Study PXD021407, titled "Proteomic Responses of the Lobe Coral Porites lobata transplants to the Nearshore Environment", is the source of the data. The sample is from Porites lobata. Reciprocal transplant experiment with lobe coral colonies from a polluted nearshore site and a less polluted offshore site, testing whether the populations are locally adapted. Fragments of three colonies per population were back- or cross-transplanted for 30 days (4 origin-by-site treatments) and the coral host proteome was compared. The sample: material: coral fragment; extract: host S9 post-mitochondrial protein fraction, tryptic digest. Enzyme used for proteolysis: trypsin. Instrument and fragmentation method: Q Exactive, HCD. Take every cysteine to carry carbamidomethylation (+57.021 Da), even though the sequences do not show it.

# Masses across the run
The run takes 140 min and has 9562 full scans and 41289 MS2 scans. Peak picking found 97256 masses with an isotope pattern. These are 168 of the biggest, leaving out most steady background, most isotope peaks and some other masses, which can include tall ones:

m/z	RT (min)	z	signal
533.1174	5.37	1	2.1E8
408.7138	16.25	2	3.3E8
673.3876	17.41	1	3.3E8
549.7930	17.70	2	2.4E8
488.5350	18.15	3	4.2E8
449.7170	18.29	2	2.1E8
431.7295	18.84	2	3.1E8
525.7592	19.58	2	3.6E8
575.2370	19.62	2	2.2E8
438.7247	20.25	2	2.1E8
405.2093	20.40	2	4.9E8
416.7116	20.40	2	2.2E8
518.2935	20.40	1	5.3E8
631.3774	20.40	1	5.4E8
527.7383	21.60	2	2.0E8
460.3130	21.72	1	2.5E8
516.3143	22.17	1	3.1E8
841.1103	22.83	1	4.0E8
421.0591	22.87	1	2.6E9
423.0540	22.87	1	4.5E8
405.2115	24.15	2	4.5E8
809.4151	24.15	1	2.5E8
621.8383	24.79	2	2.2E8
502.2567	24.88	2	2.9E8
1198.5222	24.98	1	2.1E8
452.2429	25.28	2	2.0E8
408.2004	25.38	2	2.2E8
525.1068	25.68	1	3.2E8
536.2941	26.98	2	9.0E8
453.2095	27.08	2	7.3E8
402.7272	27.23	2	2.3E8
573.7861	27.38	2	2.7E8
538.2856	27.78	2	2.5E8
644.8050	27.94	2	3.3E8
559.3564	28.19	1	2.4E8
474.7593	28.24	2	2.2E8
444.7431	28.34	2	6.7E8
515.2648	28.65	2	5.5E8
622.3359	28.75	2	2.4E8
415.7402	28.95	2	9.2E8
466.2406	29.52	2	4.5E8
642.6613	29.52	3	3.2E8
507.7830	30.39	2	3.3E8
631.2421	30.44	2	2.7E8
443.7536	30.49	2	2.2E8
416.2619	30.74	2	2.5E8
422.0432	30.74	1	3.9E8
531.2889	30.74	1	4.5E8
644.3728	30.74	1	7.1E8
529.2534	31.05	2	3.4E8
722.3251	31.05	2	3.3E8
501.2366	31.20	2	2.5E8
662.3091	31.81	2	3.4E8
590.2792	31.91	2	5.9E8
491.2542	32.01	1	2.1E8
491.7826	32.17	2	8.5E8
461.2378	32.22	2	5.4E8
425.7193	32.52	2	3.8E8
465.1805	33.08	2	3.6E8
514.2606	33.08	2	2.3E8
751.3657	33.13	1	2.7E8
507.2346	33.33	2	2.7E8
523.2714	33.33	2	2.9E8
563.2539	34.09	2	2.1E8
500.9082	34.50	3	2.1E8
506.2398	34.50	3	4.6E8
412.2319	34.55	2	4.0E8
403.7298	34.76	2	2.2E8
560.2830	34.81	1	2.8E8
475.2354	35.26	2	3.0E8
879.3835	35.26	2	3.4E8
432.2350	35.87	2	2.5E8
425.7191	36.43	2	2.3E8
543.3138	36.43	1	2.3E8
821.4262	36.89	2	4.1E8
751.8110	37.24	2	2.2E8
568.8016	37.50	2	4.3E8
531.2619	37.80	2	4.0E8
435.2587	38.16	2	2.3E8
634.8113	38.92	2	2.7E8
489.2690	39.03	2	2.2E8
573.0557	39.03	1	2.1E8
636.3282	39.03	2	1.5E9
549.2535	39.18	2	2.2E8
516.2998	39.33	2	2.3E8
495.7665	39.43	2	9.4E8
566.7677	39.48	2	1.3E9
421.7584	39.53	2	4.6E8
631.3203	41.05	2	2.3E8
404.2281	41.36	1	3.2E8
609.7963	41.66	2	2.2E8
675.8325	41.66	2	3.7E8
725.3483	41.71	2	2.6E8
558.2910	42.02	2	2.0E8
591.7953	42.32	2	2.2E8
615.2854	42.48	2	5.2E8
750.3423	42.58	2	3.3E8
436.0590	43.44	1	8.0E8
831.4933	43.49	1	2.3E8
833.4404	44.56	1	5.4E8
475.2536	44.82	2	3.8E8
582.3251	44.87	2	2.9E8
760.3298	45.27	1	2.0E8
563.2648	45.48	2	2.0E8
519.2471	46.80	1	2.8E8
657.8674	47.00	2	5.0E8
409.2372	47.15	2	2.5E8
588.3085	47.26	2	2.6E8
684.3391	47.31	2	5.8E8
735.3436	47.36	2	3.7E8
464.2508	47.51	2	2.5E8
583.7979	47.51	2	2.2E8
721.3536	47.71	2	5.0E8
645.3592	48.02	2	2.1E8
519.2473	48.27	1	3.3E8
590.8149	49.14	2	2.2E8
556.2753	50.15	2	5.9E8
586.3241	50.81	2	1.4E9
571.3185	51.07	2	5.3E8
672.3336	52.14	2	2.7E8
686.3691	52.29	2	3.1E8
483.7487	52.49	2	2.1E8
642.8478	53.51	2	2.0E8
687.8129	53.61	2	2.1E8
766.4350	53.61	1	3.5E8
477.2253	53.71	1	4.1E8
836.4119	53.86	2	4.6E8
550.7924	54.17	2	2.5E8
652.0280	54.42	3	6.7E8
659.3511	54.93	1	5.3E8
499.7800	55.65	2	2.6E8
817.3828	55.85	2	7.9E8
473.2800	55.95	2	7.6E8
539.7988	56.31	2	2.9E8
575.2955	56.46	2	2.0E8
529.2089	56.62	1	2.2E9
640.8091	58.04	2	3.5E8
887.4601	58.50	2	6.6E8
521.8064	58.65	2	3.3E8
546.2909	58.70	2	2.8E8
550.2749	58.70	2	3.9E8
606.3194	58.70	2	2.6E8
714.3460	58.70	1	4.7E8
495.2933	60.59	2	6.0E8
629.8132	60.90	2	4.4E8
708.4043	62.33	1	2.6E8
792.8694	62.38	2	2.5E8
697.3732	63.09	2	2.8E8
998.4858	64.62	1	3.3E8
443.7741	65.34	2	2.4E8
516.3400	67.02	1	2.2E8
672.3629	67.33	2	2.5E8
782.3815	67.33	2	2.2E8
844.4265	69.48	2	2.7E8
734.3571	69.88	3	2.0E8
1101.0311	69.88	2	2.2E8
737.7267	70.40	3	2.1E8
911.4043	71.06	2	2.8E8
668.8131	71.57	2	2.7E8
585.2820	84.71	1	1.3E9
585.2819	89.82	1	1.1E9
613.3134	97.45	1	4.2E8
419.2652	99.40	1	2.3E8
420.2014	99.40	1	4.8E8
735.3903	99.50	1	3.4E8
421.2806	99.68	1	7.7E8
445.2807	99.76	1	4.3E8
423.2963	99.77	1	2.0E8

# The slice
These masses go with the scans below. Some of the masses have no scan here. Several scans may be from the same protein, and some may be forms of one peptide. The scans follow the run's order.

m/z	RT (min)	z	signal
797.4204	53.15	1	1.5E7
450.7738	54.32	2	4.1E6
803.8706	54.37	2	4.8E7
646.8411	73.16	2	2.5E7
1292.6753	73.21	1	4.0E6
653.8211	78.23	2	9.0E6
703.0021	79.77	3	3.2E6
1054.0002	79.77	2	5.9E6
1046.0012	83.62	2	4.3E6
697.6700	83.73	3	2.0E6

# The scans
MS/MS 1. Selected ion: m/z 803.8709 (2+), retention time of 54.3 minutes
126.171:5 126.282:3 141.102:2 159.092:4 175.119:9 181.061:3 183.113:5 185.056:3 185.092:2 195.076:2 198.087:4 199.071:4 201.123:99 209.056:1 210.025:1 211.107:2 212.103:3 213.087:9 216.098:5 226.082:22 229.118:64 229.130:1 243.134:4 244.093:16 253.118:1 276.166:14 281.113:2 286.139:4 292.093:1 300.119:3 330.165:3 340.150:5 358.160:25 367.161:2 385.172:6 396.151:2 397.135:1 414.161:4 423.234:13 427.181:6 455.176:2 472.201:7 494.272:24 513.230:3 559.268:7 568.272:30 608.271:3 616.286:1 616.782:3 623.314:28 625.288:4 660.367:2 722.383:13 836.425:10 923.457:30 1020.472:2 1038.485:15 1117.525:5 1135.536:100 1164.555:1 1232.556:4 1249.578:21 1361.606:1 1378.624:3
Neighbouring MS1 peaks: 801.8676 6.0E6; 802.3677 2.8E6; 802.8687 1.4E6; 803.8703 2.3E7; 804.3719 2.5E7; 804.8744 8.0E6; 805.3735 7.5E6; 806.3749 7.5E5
Best candidate: DLENPDSNVEAFTR (secure, 99%)
Interpreted peaks:
mz,ion
175.119,y1
276.166,y2
423.234,y3
494.272,y4
623.314,y5
722.383,y6
836.425,y7
923.457,y8
1038.485,y9
1135.536,y10
568.272,y10^2+
1249.578,y11
625.288,y11^2+
1378.624,y12
229.118,b2
358.160,b3
472.201,b4
1020.472,y9-H2O
1117.525,y10-H2O
559.268,y10-H2O^2+
1232.556,y11-NH3
616.286,y11-H2O^2+
616.782,y11-NH3^2+
1361.606,y12-NH3
211.107,b2-H2O
340.150,b3-H2O
455.176,b4-NH3
201.123,a2
330.165,a3
185.092,internal-PD-CO
212.103,internal-NP
213.087,internal-PD
216.098,internal-EN-CO
226.082,internal-EN-H2O
243.134,internal-LE
244.093,internal-EN
300.119,internal-PDS
414.161,internal-NPDS
513.230,internal-PDSNV

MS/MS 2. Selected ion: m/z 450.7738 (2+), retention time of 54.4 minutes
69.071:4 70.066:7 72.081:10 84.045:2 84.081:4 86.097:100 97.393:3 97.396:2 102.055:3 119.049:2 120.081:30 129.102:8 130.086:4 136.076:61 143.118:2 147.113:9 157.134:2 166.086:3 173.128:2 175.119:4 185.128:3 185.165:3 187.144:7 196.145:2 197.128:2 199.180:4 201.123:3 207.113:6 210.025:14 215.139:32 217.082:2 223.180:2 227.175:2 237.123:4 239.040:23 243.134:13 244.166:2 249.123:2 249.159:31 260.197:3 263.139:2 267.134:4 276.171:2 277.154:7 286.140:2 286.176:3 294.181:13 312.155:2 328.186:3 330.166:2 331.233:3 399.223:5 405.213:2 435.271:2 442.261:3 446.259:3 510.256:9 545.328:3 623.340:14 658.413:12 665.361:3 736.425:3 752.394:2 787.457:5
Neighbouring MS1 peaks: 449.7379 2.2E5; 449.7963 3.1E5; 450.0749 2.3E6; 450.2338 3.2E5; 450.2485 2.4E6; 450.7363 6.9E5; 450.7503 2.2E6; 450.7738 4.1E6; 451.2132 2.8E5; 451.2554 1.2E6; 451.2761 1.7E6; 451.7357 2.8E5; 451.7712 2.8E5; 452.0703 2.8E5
Best candidate: IELVDAIK (secure, 99%)
Interpreted peaks:
mz,ion
147.113,y1
260.197,y2
331.233,y3
446.259,y4
545.328,y5
658.413,y6
787.457,y7
243.134,b2
129.102,y1-H2O
130.086,y1-NH3
623.340,b6-H2O
736.425,b7-H2O
215.139,a2
442.261,p-NH3^2+
157.134,internal-AI-CO
185.128,internal-AI
286.140,internal-VDA
328.186,internal-LVD
399.223,internal-LVDA
72.081,imm(V)
84.045,imm(E-H2O)
84.081,imm(K-NH3)
86.097,imm(L/I)
102.055,imm(E)

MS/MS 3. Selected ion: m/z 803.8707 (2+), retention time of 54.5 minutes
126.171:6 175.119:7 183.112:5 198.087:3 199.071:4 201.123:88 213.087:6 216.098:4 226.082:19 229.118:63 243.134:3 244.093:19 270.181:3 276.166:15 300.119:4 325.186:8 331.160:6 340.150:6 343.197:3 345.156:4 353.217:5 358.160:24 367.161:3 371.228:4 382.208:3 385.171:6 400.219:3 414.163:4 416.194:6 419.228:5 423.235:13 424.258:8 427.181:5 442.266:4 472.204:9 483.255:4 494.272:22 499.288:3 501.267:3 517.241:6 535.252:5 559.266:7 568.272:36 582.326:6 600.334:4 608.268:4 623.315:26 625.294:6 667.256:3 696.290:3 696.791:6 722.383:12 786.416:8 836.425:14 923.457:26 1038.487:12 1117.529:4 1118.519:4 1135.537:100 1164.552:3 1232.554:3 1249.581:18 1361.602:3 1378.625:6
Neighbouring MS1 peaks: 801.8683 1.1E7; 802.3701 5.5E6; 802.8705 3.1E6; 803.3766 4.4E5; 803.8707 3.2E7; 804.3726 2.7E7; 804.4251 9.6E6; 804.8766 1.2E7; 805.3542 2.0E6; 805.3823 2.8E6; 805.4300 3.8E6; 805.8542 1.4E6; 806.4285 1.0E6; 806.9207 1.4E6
The same precursor as scan 1 and at about the same time. Recurring here: scan 1's y7, y8, y9, y10, y10^2+, y11, y11^2+ and y12.
Best candidate: DLENPDSNVEAFTR (secure, 99%)
Interpreted peaks:
mz,ion
175.119,y1
276.166,y2
423.235,y3
494.272,y4
623.315,y5
722.383,y6
836.425,y7
923.457,y8
1038.487,y9
1135.537,y10
568.272,y10^2+
1249.581,y11
625.294,y11^2+
1378.625,y12
229.118,b2
358.160,b3
472.204,b4
1117.529,y10-H2O
1118.519,y10-NH3
559.266,y10-H2O^2+
1232.554,y11-NH3
1361.602,y12-NH3
340.150,b3-H2O
667.256,b6-NH3
201.123,a2
213.087,internal-PD
216.098,internal-EN-CO
226.082,internal-EN-H2O
243.134,internal-LE
244.093,internal-EN
300.119,internal-PDS
414.163,internal-NPDS

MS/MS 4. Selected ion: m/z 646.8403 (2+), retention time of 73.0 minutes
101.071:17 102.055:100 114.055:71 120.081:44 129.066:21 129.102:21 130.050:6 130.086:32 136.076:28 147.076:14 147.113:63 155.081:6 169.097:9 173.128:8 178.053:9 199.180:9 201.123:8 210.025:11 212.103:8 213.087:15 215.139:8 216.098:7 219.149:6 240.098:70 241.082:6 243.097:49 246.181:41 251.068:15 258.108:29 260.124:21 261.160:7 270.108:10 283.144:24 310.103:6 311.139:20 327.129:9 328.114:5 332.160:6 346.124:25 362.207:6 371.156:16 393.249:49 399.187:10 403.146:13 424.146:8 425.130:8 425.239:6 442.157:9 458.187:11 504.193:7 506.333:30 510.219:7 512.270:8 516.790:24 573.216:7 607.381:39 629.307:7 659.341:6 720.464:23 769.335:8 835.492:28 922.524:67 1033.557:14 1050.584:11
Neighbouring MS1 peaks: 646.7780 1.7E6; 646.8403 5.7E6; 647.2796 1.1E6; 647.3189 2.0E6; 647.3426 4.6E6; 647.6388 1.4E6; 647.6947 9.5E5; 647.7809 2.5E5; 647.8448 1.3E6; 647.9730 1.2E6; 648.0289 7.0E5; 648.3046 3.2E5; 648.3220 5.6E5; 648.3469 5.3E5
Best candidate: [Acetyl]-AEQSDLTLFVK (secure, 99%)
Interpreted peaks:
mz,ion
147.113,y1
246.181,y2
393.249,y3
506.333,y4
607.381,y5
720.464,y6
835.492,y7
922.524,y8
1050.584,y9
114.055,b1
243.097,b2
371.156,b3
458.187,b4
573.216,b5
129.102,y1-H2O
130.086,y1-NH3
1033.557,y9-NH3
516.790,y9-H2O^2+
769.335,b7-H2O
215.139,internal-LT
216.098,internal-QS
240.098,internal-EQ-H2O
258.108,internal-EQ
261.160,internal-LF
362.207,internal-TLF
101.071,imm(Q)
102.055,imm(E)
120.081,imm(F)

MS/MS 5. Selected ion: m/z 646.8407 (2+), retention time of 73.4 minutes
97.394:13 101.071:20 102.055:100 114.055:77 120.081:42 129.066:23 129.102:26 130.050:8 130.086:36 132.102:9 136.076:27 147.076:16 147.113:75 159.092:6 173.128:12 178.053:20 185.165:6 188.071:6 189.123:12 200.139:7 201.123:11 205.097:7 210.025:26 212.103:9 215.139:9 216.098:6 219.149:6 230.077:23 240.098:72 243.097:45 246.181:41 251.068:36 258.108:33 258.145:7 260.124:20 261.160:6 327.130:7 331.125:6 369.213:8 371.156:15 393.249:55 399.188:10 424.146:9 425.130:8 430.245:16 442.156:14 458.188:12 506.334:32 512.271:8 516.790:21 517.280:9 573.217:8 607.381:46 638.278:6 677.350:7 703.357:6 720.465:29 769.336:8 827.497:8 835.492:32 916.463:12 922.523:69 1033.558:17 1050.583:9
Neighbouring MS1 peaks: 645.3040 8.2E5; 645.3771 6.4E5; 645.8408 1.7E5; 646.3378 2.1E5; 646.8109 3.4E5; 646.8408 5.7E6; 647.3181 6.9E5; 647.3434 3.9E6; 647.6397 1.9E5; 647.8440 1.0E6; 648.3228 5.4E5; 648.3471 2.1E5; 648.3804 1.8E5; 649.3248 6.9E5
Same precursor as scan 4 and at about the same time. Recurring here: scan 4's y2, y3, y4, y5, y6, y7, y8 and y9.
Best candidate: [Acetyl]-AEQSDLTLFVK (secure, 99%)
Interpreted peaks:
mz,ion
147.113,y1
246.181,y2
393.249,y3
506.334,y4
607.381,y5
720.465,y6
835.492,y7
922.523,y8
1050.583,y9
114.055,b1
243.097,b2
371.156,b3
458.188,b4
573.217,b5
129.102,y1-H2O
130.086,y1-NH3
1033.558,y9-NH3
516.790,y9-H2O^2+
517.280,y9-NH3^2+
769.336,b7-H2O
215.139,internal-LT
216.098,internal-QS
240.098,internal-EQ-H2O
258.108,internal-EQ
261.160,internal-LF
331.125,internal-QSD
101.071,imm(Q)
102.055,imm(E)
120.081,imm(F)

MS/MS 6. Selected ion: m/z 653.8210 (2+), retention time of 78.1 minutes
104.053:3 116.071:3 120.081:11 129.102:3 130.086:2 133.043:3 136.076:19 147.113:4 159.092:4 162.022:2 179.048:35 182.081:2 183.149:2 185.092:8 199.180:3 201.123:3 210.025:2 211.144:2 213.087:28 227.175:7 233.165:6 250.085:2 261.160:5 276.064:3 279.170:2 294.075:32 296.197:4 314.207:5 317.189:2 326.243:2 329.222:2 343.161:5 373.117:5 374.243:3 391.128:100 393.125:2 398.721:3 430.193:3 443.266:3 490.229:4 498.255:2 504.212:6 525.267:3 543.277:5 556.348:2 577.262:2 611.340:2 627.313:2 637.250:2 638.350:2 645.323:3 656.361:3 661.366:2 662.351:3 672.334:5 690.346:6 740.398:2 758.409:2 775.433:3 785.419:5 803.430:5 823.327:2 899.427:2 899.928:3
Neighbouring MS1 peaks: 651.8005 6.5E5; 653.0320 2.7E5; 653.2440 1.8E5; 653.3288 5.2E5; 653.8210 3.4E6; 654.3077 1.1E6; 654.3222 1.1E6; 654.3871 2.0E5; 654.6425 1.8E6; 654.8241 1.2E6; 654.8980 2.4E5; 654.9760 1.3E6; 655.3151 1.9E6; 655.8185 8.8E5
Best candidate: FLGGDSLLIPDC (secure, 99%)
Interpreted peaks:
mz,ion
179.048,y1
294.075,y2
391.128,y3
504.212,y4
261.160,b2
490.229,b5
577.262,b6
690.346,b7
803.430,b8
276.064,y2-H2O
373.117,y3-H2O
672.334,b7-H2O
785.419,b8-H2O
233.165,a2
662.351,a7
775.433,a8
183.149,internal-IP-CO
185.092,internal-PD-CO
199.180,internal-LL-CO
201.123,internal-SL
211.144,internal-IP
213.087,internal-PD
227.175,internal-LL
296.197,internal-SLL-H2O
314.207,internal-SLL
343.161,internal-LGGD
120.081,imm(F)
133.043,imm(C(cam))

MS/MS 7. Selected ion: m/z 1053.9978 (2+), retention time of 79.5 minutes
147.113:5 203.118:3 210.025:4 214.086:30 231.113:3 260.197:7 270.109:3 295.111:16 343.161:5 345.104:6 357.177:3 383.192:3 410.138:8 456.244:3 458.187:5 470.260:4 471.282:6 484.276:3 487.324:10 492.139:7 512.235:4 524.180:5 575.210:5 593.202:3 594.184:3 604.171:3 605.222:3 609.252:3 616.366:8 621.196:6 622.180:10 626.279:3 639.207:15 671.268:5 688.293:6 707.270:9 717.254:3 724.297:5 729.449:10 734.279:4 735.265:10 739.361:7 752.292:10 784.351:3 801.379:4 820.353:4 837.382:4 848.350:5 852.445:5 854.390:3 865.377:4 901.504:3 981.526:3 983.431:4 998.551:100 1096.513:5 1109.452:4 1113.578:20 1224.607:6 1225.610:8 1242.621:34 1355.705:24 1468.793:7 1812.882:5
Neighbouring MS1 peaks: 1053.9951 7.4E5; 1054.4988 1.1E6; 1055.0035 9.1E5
Best candidate: FM[Oxidation]DNDLIEDPGDIENLIK (secure, 99%)
Interpreted peaks:
mz,ion
147.113,y1
260.197,y2
487.324,y4
616.366,y5
729.449,y6
901.504,y8
998.551,y9
1113.578,y10
1242.621,y11
1355.705,y12
1468.793,y13
1812.882,y16
295.111,b2
410.138,b3
524.180,b4
639.207,b5
752.292,b6
865.377,b7
1109.452,b9
981.526,y9-NH3
1224.607,y11-H2O
231.113,b2-CH4SO
575.210,b5-CH4SO
621.196,b5-H2O
622.180,b5-NH3
688.293,b6-CH4SO
734.279,b6-H2O
735.265,b6-NH3
801.379,b7-CH4SO
848.350,b7-NH3
724.297,a6
837.382,a7
270.109,internal-DPG
343.161,internal-NDL
345.104,internal-DND
357.177,internal-IEN
383.192,internal-PGDI
456.244,internal-NDLI
458.187,internal-DNDL
470.260,internal-IENL
492.139,internal-M[Oxidation]DND
512.235,internal-PGDIE
626.279,internal-PGDIEN
1225.610,y11-H2O isotope

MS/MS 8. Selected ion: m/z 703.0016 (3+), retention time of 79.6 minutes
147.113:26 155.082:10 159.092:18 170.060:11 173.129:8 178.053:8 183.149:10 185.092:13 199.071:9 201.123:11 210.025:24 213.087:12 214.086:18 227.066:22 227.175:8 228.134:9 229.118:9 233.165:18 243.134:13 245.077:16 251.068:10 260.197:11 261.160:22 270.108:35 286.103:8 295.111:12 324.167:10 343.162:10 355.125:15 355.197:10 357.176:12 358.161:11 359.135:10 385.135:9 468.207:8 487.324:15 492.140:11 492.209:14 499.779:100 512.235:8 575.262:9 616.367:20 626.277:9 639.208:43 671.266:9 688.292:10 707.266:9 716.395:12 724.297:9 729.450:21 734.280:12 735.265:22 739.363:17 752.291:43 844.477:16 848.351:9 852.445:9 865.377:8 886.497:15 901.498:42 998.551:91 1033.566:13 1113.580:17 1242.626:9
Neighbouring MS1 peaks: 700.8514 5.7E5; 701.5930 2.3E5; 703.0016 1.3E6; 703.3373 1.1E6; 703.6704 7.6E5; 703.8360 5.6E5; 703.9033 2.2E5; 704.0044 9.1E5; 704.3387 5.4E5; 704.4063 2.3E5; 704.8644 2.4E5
Same neutral mass as scan 7, in a different charge state and at about the same time. Recurring here: that scan's y2, y4, y5, y6, y8, y9, y10 and y11.
Best candidate: FM[Oxidation]DNDLIEDPGDIENLIK (secure, 99%)
Interpreted peaks:
mz,ion
147.113,y1
260.197,y2
487.324,y4
616.367,y5
729.450,y6
844.477,y7
901.498,y8
998.551,y9
499.779,y9^2+
1113.580,y10
1242.626,y11
295.111,b2
639.208,b5
752.291,b6
865.377,b7
688.292,b6-CH4SO
734.280,b6-H2O
735.265,b6-NH3
848.351,b7-NH3
724.297,a6
155.082,internal-PG
185.092,internal-DP-CO
201.123,internal-DL-CO
213.087,internal-DP
227.066,internal-ED-H2O
227.175,internal-LI
228.134,internal-NL
229.118,internal-DL
243.134,internal-IE
245.077,internal-ED
270.108,internal-DPG
343.162,internal-NDL
357.176,internal-IEN
358.161,internal-IED
385.135,internal-DPGD
492.140,internal-M[Oxidation]DND
512.235,internal-PGDIE
626.277,internal-PGDIEN

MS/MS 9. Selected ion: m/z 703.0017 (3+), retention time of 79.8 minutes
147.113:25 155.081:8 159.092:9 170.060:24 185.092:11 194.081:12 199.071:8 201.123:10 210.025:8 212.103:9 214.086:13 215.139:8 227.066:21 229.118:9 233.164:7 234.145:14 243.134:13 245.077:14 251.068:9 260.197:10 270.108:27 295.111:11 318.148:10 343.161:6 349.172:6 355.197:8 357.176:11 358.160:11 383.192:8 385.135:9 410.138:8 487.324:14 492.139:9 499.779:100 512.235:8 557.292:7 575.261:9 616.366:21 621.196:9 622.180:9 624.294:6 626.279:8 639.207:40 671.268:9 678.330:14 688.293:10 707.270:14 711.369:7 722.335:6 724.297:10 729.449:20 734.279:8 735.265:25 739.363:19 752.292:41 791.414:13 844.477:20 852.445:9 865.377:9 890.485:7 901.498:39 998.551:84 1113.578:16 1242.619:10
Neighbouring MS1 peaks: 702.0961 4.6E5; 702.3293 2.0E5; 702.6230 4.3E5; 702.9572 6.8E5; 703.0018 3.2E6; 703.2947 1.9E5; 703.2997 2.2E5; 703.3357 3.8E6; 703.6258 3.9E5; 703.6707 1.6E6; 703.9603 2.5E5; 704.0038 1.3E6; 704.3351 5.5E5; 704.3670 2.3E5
The same precursor as scan 8 and at about the same time. The peaks in common include that scan's y5, y6, y7, y8, y9, y9^2+, y10 and y11.
Best candidate: FM[Oxidation]DNDLIEDPGDIENLIK (secure, 99%)
Interpreted peaks:
mz,ion
147.113,y1
260.197,y2
487.324,y4
616.366,y5
729.449,y6
844.477,y7
901.498,y8
998.551,y9
499.779,y9^2+
1113.578,y10
557.292,y10^2+
1242.619,y11
295.111,b2
410.138,b3
639.207,b5
752.292,b6
865.377,b7
621.196,b5-H2O
622.180,b5-NH3
688.293,b6-CH4SO
734.279,b6-H2O
735.265,b6-NH3
724.297,a6
155.081,internal-PG
201.123,internal-DL-CO
215.139,internal-IE-CO
227.066,internal-ED-H2O
229.118,internal-DL
243.134,internal-IE
245.077,internal-ED
270.108,internal-DPG
343.161,internal-NDL
357.176,internal-IEN
358.160,internal-IED
383.192,internal-PGDI
385.135,internal-DPGD
492.139,internal-M[Oxidation]DND
512.235,internal-PGDIE
626.279,internal-PGDIEN

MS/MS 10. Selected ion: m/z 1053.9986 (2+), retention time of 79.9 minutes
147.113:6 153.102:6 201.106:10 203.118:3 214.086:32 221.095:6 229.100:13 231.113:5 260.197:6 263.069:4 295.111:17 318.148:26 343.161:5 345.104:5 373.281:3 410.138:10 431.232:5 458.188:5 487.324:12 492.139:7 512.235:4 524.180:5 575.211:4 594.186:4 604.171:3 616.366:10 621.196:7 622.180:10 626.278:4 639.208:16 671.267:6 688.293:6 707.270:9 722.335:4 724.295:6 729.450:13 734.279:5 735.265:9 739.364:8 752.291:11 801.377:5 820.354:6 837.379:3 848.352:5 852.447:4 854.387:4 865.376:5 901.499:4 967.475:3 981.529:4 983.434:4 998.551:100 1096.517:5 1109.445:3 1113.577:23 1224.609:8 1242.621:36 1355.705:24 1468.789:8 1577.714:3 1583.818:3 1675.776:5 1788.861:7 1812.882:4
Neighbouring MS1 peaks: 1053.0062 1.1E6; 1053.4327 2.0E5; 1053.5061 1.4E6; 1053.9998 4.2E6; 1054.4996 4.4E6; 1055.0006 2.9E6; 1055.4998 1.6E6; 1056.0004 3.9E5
Same neutral mass as scan 8, at another charge and at about the same time. Shared peaks include that scan's y2, y4, y5, y6, y8, y9, y10 and y11.
Best candidate: FM[Oxidation]DNDLIEDPGDIENLIK (secure, 99%)
Interpreted peaks:
mz,ion
147.113,y1
260.197,y2
373.281,y3
487.324,y4
616.366,y5
729.450,y6
901.499,y8
998.551,y9
1113.577,y10
1242.621,y11
1355.705,y12
1468.789,y13
1583.818,y14
1812.882,y16
295.111,b2
410.138,b3
524.180,b4
639.208,b5
752.291,b6
865.376,b7
1109.445,b9
981.529,y9-NH3
1224.609,y11-H2O
231.113,b2-CH4SO
575.211,b5-CH4SO
621.196,b5-H2O
622.180,b5-NH3
688.293,b6-CH4SO
734.279,b6-H2O
735.265,b6-NH3
801.377,b7-CH4SO
848.352,b7-NH3
724.295,a6
837.379,a7
263.069,internal-M[Oxidation]D
343.161,internal-NDL
345.104,internal-DND
458.188,internal-DNDL
492.139,internal-M[Oxidation]DND
512.235,internal-PGDIE
626.278,internal-PGDIEN

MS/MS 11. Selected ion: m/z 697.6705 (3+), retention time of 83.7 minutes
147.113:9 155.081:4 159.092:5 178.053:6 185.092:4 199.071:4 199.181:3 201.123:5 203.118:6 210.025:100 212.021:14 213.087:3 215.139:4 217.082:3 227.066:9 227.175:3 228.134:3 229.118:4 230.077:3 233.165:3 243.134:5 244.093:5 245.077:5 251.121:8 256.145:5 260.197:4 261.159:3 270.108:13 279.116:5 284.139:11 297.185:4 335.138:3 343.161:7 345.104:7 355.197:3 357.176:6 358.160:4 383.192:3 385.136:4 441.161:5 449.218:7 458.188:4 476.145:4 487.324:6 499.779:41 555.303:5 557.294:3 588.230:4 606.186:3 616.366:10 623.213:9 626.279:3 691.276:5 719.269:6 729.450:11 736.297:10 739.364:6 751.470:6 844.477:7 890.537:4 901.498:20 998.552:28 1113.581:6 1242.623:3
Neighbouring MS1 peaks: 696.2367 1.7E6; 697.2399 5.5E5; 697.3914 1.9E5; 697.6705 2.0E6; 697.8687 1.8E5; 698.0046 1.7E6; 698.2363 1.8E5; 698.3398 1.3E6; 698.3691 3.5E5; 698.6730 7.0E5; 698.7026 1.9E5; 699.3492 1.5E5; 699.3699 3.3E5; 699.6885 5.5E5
Compared with scan 7, this peptide measures about 15.99 Da lighter. Recurring here: that scan's y2, y4, y5, y6, y8, y9, y10 and y11. Moved by the same mass: that scan's b2 to 279.116, b5 to 623.213, b6 to 736.297.
Best candidate: FMDNDLIEDPGDIENLIK (secure, 99%)
Interpreted peaks:
mz,ion
147.113,y1
260.197,y2
487.324,y4
616.366,y5
729.450,y6
844.477,y7
901.498,y8
998.552,y9
499.779,y9^2+
1113.581,y10
557.294,y10^2+
1242.623,y11
279.116,b2
623.213,b5
736.297,b6
606.186,b5-NH3
719.269,b6-NH3
251.121,a2
270.108,internal-DPG
343.161,internal-NDL
345.104,internal-DND
357.176,internal-IEN
358.160,internal-IED
383.192,internal-PGDI
385.136,internal-DPGD
458.188,internal-DNDL
476.145,internal-MDND
626.279,internal-PGDIEN

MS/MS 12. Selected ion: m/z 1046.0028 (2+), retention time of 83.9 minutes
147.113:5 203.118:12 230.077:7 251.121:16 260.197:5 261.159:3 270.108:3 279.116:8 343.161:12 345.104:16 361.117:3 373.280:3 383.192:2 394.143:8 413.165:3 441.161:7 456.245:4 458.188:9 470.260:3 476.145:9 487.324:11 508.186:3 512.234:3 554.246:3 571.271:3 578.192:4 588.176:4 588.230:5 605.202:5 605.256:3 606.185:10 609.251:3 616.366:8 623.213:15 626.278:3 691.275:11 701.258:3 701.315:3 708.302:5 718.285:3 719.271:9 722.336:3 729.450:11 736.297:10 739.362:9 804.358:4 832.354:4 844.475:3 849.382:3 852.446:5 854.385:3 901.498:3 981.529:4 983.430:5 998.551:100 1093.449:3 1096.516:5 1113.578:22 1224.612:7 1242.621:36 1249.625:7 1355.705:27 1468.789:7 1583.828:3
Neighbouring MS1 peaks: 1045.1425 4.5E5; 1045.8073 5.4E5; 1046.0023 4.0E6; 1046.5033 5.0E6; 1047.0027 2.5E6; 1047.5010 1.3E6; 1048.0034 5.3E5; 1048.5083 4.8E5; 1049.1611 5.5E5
The same neutral mass as scan 11, in a different charge state and at about the same time. Shared peaks include that scan's y4, y5, y6, y7, y8, y9, y10 and y11.
Best candidate: FMDNDLIEDPGDIENLIK (secure, 99%)
Interpreted peaks:
mz,ion
147.113,y1
260.197,y2
373.280,y3
487.324,y4
616.366,y5
729.450,y6
844.475,y7
901.498,y8
998.551,y9
1113.578,y10
1242.621,y11
1355.705,y12
1468.789,y13
1583.828,y14
279.116,b2
394.143,b3
508.186,b4
623.213,b5
736.297,b6
849.382,b7
1093.449,b9
981.529,y9-NH3
1224.612,y11-H2O
605.202,b5-H2O
606.185,b5-NH3
718.285,b6-H2O
719.271,b6-NH3
832.354,b7-NH3
251.121,a2
708.302,a6
230.077,internal-DN
270.108,internal-DPG
343.161,internal-NDL
345.104,internal-DND
361.117,internal-MDN
383.192,internal-PGDI
456.245,internal-NDLI
458.188,internal-DNDL
470.260,internal-IENL
476.145,internal-MDND
512.234,internal-PGDIE
626.278,internal-PGDIEN

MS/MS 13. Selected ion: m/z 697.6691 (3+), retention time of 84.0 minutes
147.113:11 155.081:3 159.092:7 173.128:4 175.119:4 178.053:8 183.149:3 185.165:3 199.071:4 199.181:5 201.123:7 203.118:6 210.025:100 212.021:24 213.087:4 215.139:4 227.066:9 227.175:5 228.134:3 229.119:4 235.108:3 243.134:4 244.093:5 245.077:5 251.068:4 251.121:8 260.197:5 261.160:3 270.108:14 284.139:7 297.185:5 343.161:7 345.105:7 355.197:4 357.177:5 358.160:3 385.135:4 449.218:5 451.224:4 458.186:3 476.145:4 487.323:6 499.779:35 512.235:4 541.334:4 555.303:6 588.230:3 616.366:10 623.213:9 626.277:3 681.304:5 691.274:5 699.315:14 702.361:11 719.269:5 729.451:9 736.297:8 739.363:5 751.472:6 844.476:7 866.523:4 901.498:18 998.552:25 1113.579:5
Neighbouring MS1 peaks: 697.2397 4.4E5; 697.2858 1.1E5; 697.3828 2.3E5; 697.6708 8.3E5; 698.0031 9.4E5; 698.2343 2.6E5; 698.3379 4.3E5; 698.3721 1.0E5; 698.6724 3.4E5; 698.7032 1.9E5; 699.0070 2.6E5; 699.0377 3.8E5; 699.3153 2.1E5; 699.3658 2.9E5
The same precursor as scan 11 and at about the same time. Recurring here: scan 11's y4, y5, y6, y7, y8, y9, y9^2+ and y10.
Best candidate: FMDNDLIEDPGDIENLIK (secure, 99%)
Interpreted peaks:
mz,ion
147.113,y1
260.197,y2
487.323,y4
616.366,y5
729.451,y6
844.476,y7
901.498,y8
998.552,y9
499.779,y9^2+
1113.579,y10
623.213,b5
736.297,b6
719.269,b6-NH3
251.121,a2
270.108,internal-DPG
343.161,internal-NDL
345.105,internal-DND
357.177,internal-IEN
358.160,internal-IED
385.135,internal-DPGD
458.186,internal-DNDL
476.145,internal-MDND
512.235,internal-PGDIE
626.277,internal-PGDIEN

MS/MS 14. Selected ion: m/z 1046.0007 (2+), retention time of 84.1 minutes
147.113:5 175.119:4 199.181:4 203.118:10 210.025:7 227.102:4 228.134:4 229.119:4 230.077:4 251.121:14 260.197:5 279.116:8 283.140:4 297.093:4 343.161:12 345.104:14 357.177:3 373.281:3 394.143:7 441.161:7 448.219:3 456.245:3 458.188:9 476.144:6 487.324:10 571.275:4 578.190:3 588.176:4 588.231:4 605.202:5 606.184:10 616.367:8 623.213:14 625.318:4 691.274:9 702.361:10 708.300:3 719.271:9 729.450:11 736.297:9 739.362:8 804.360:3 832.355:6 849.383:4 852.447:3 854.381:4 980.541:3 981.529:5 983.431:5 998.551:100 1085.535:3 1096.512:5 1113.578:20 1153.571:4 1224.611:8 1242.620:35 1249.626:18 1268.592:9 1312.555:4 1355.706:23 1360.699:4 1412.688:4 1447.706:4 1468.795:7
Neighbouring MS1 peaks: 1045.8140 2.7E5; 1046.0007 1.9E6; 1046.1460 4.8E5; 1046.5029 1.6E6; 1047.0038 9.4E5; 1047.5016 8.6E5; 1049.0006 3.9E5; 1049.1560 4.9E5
Same neutral mass as scan 13, at another charge and at about the same time. Recurring here: that scan's b6, y1, y2, y4, y5, y6, y9 and y10.
Best candidate: FMDNDLIEDPGDIENLIK (secure, 99%)
Interpreted peaks:
mz,ion
147.113,y1
260.197,y2
373.281,y3
487.324,y4
616.367,y5
729.450,y6
998.551,y9
1113.578,y10
1242.620,y11
1355.706,y12
1468.795,y13
279.116,b2
394.143,b3
623.213,b5
736.297,b6
849.383,b7
980.541,y9-H2O
981.529,y9-NH3
1224.611,y11-H2O
605.202,b5-H2O
606.184,b5-NH3
719.271,b6-NH3
832.355,b7-NH3
251.121,a2
708.300,a6
228.134,internal-NL
229.119,internal-DL
230.077,internal-DN
343.161,internal-NDL
345.104,internal-DND
357.177,internal-IEN
456.245,internal-NDLI
458.188,internal-DNDL
476.144,internal-MDND

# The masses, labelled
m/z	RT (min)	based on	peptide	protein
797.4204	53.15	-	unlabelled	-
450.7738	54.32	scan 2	IELVDAIK	GST C-terminal domain-containing protein (A0ABN8NYY7)
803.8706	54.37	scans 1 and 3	DLENPDSNVEAFTR	GST C-terminal domain-containing protein (A0ABN8NYY7)
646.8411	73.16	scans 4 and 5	[Acetyl]-AEQSDLTLFVK	GST C-terminal domain-containing protein (A0ABN8NYY7)
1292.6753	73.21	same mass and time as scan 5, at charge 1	[Acetyl]-AEQSDLTLFVK	GST C-terminal domain-containing protein (A0ABN8NYY7)
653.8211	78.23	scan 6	FLGGDSLLIPDC	GST C-terminal domain-containing protein (A0ABN8NYY7)
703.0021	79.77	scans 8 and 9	FM[Oxidation]DNDLIEDPGDIENLIK	GST C-terminal domain-containing protein (A0ABN8NYY7)
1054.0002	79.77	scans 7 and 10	FM[Oxidation]DNDLIEDPGDIENLIK	GST C-terminal domain-containing protein (A0ABN8NYY7)
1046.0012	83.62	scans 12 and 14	FMDNDLIEDPGDIENLIK	GST C-terminal domain-containing protein (A0ABN8NYY7)
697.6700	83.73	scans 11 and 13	FMDNDLIEDPGDIENLIK	GST C-terminal domain-containing protein (A0ABN8NYY7)

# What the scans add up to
- Scans 1, 2, 3, 4, 5, 6, 7, 8, 9, 10, 11, 12, 13 and 14: 5 peptides of GST C-terminal domain-containing protein (PLOB_00032345, A0ABN8NYY7). These scans cover residues 2-12, 43-50, 62-79, 148-159 and 198-211 of its 244 residues.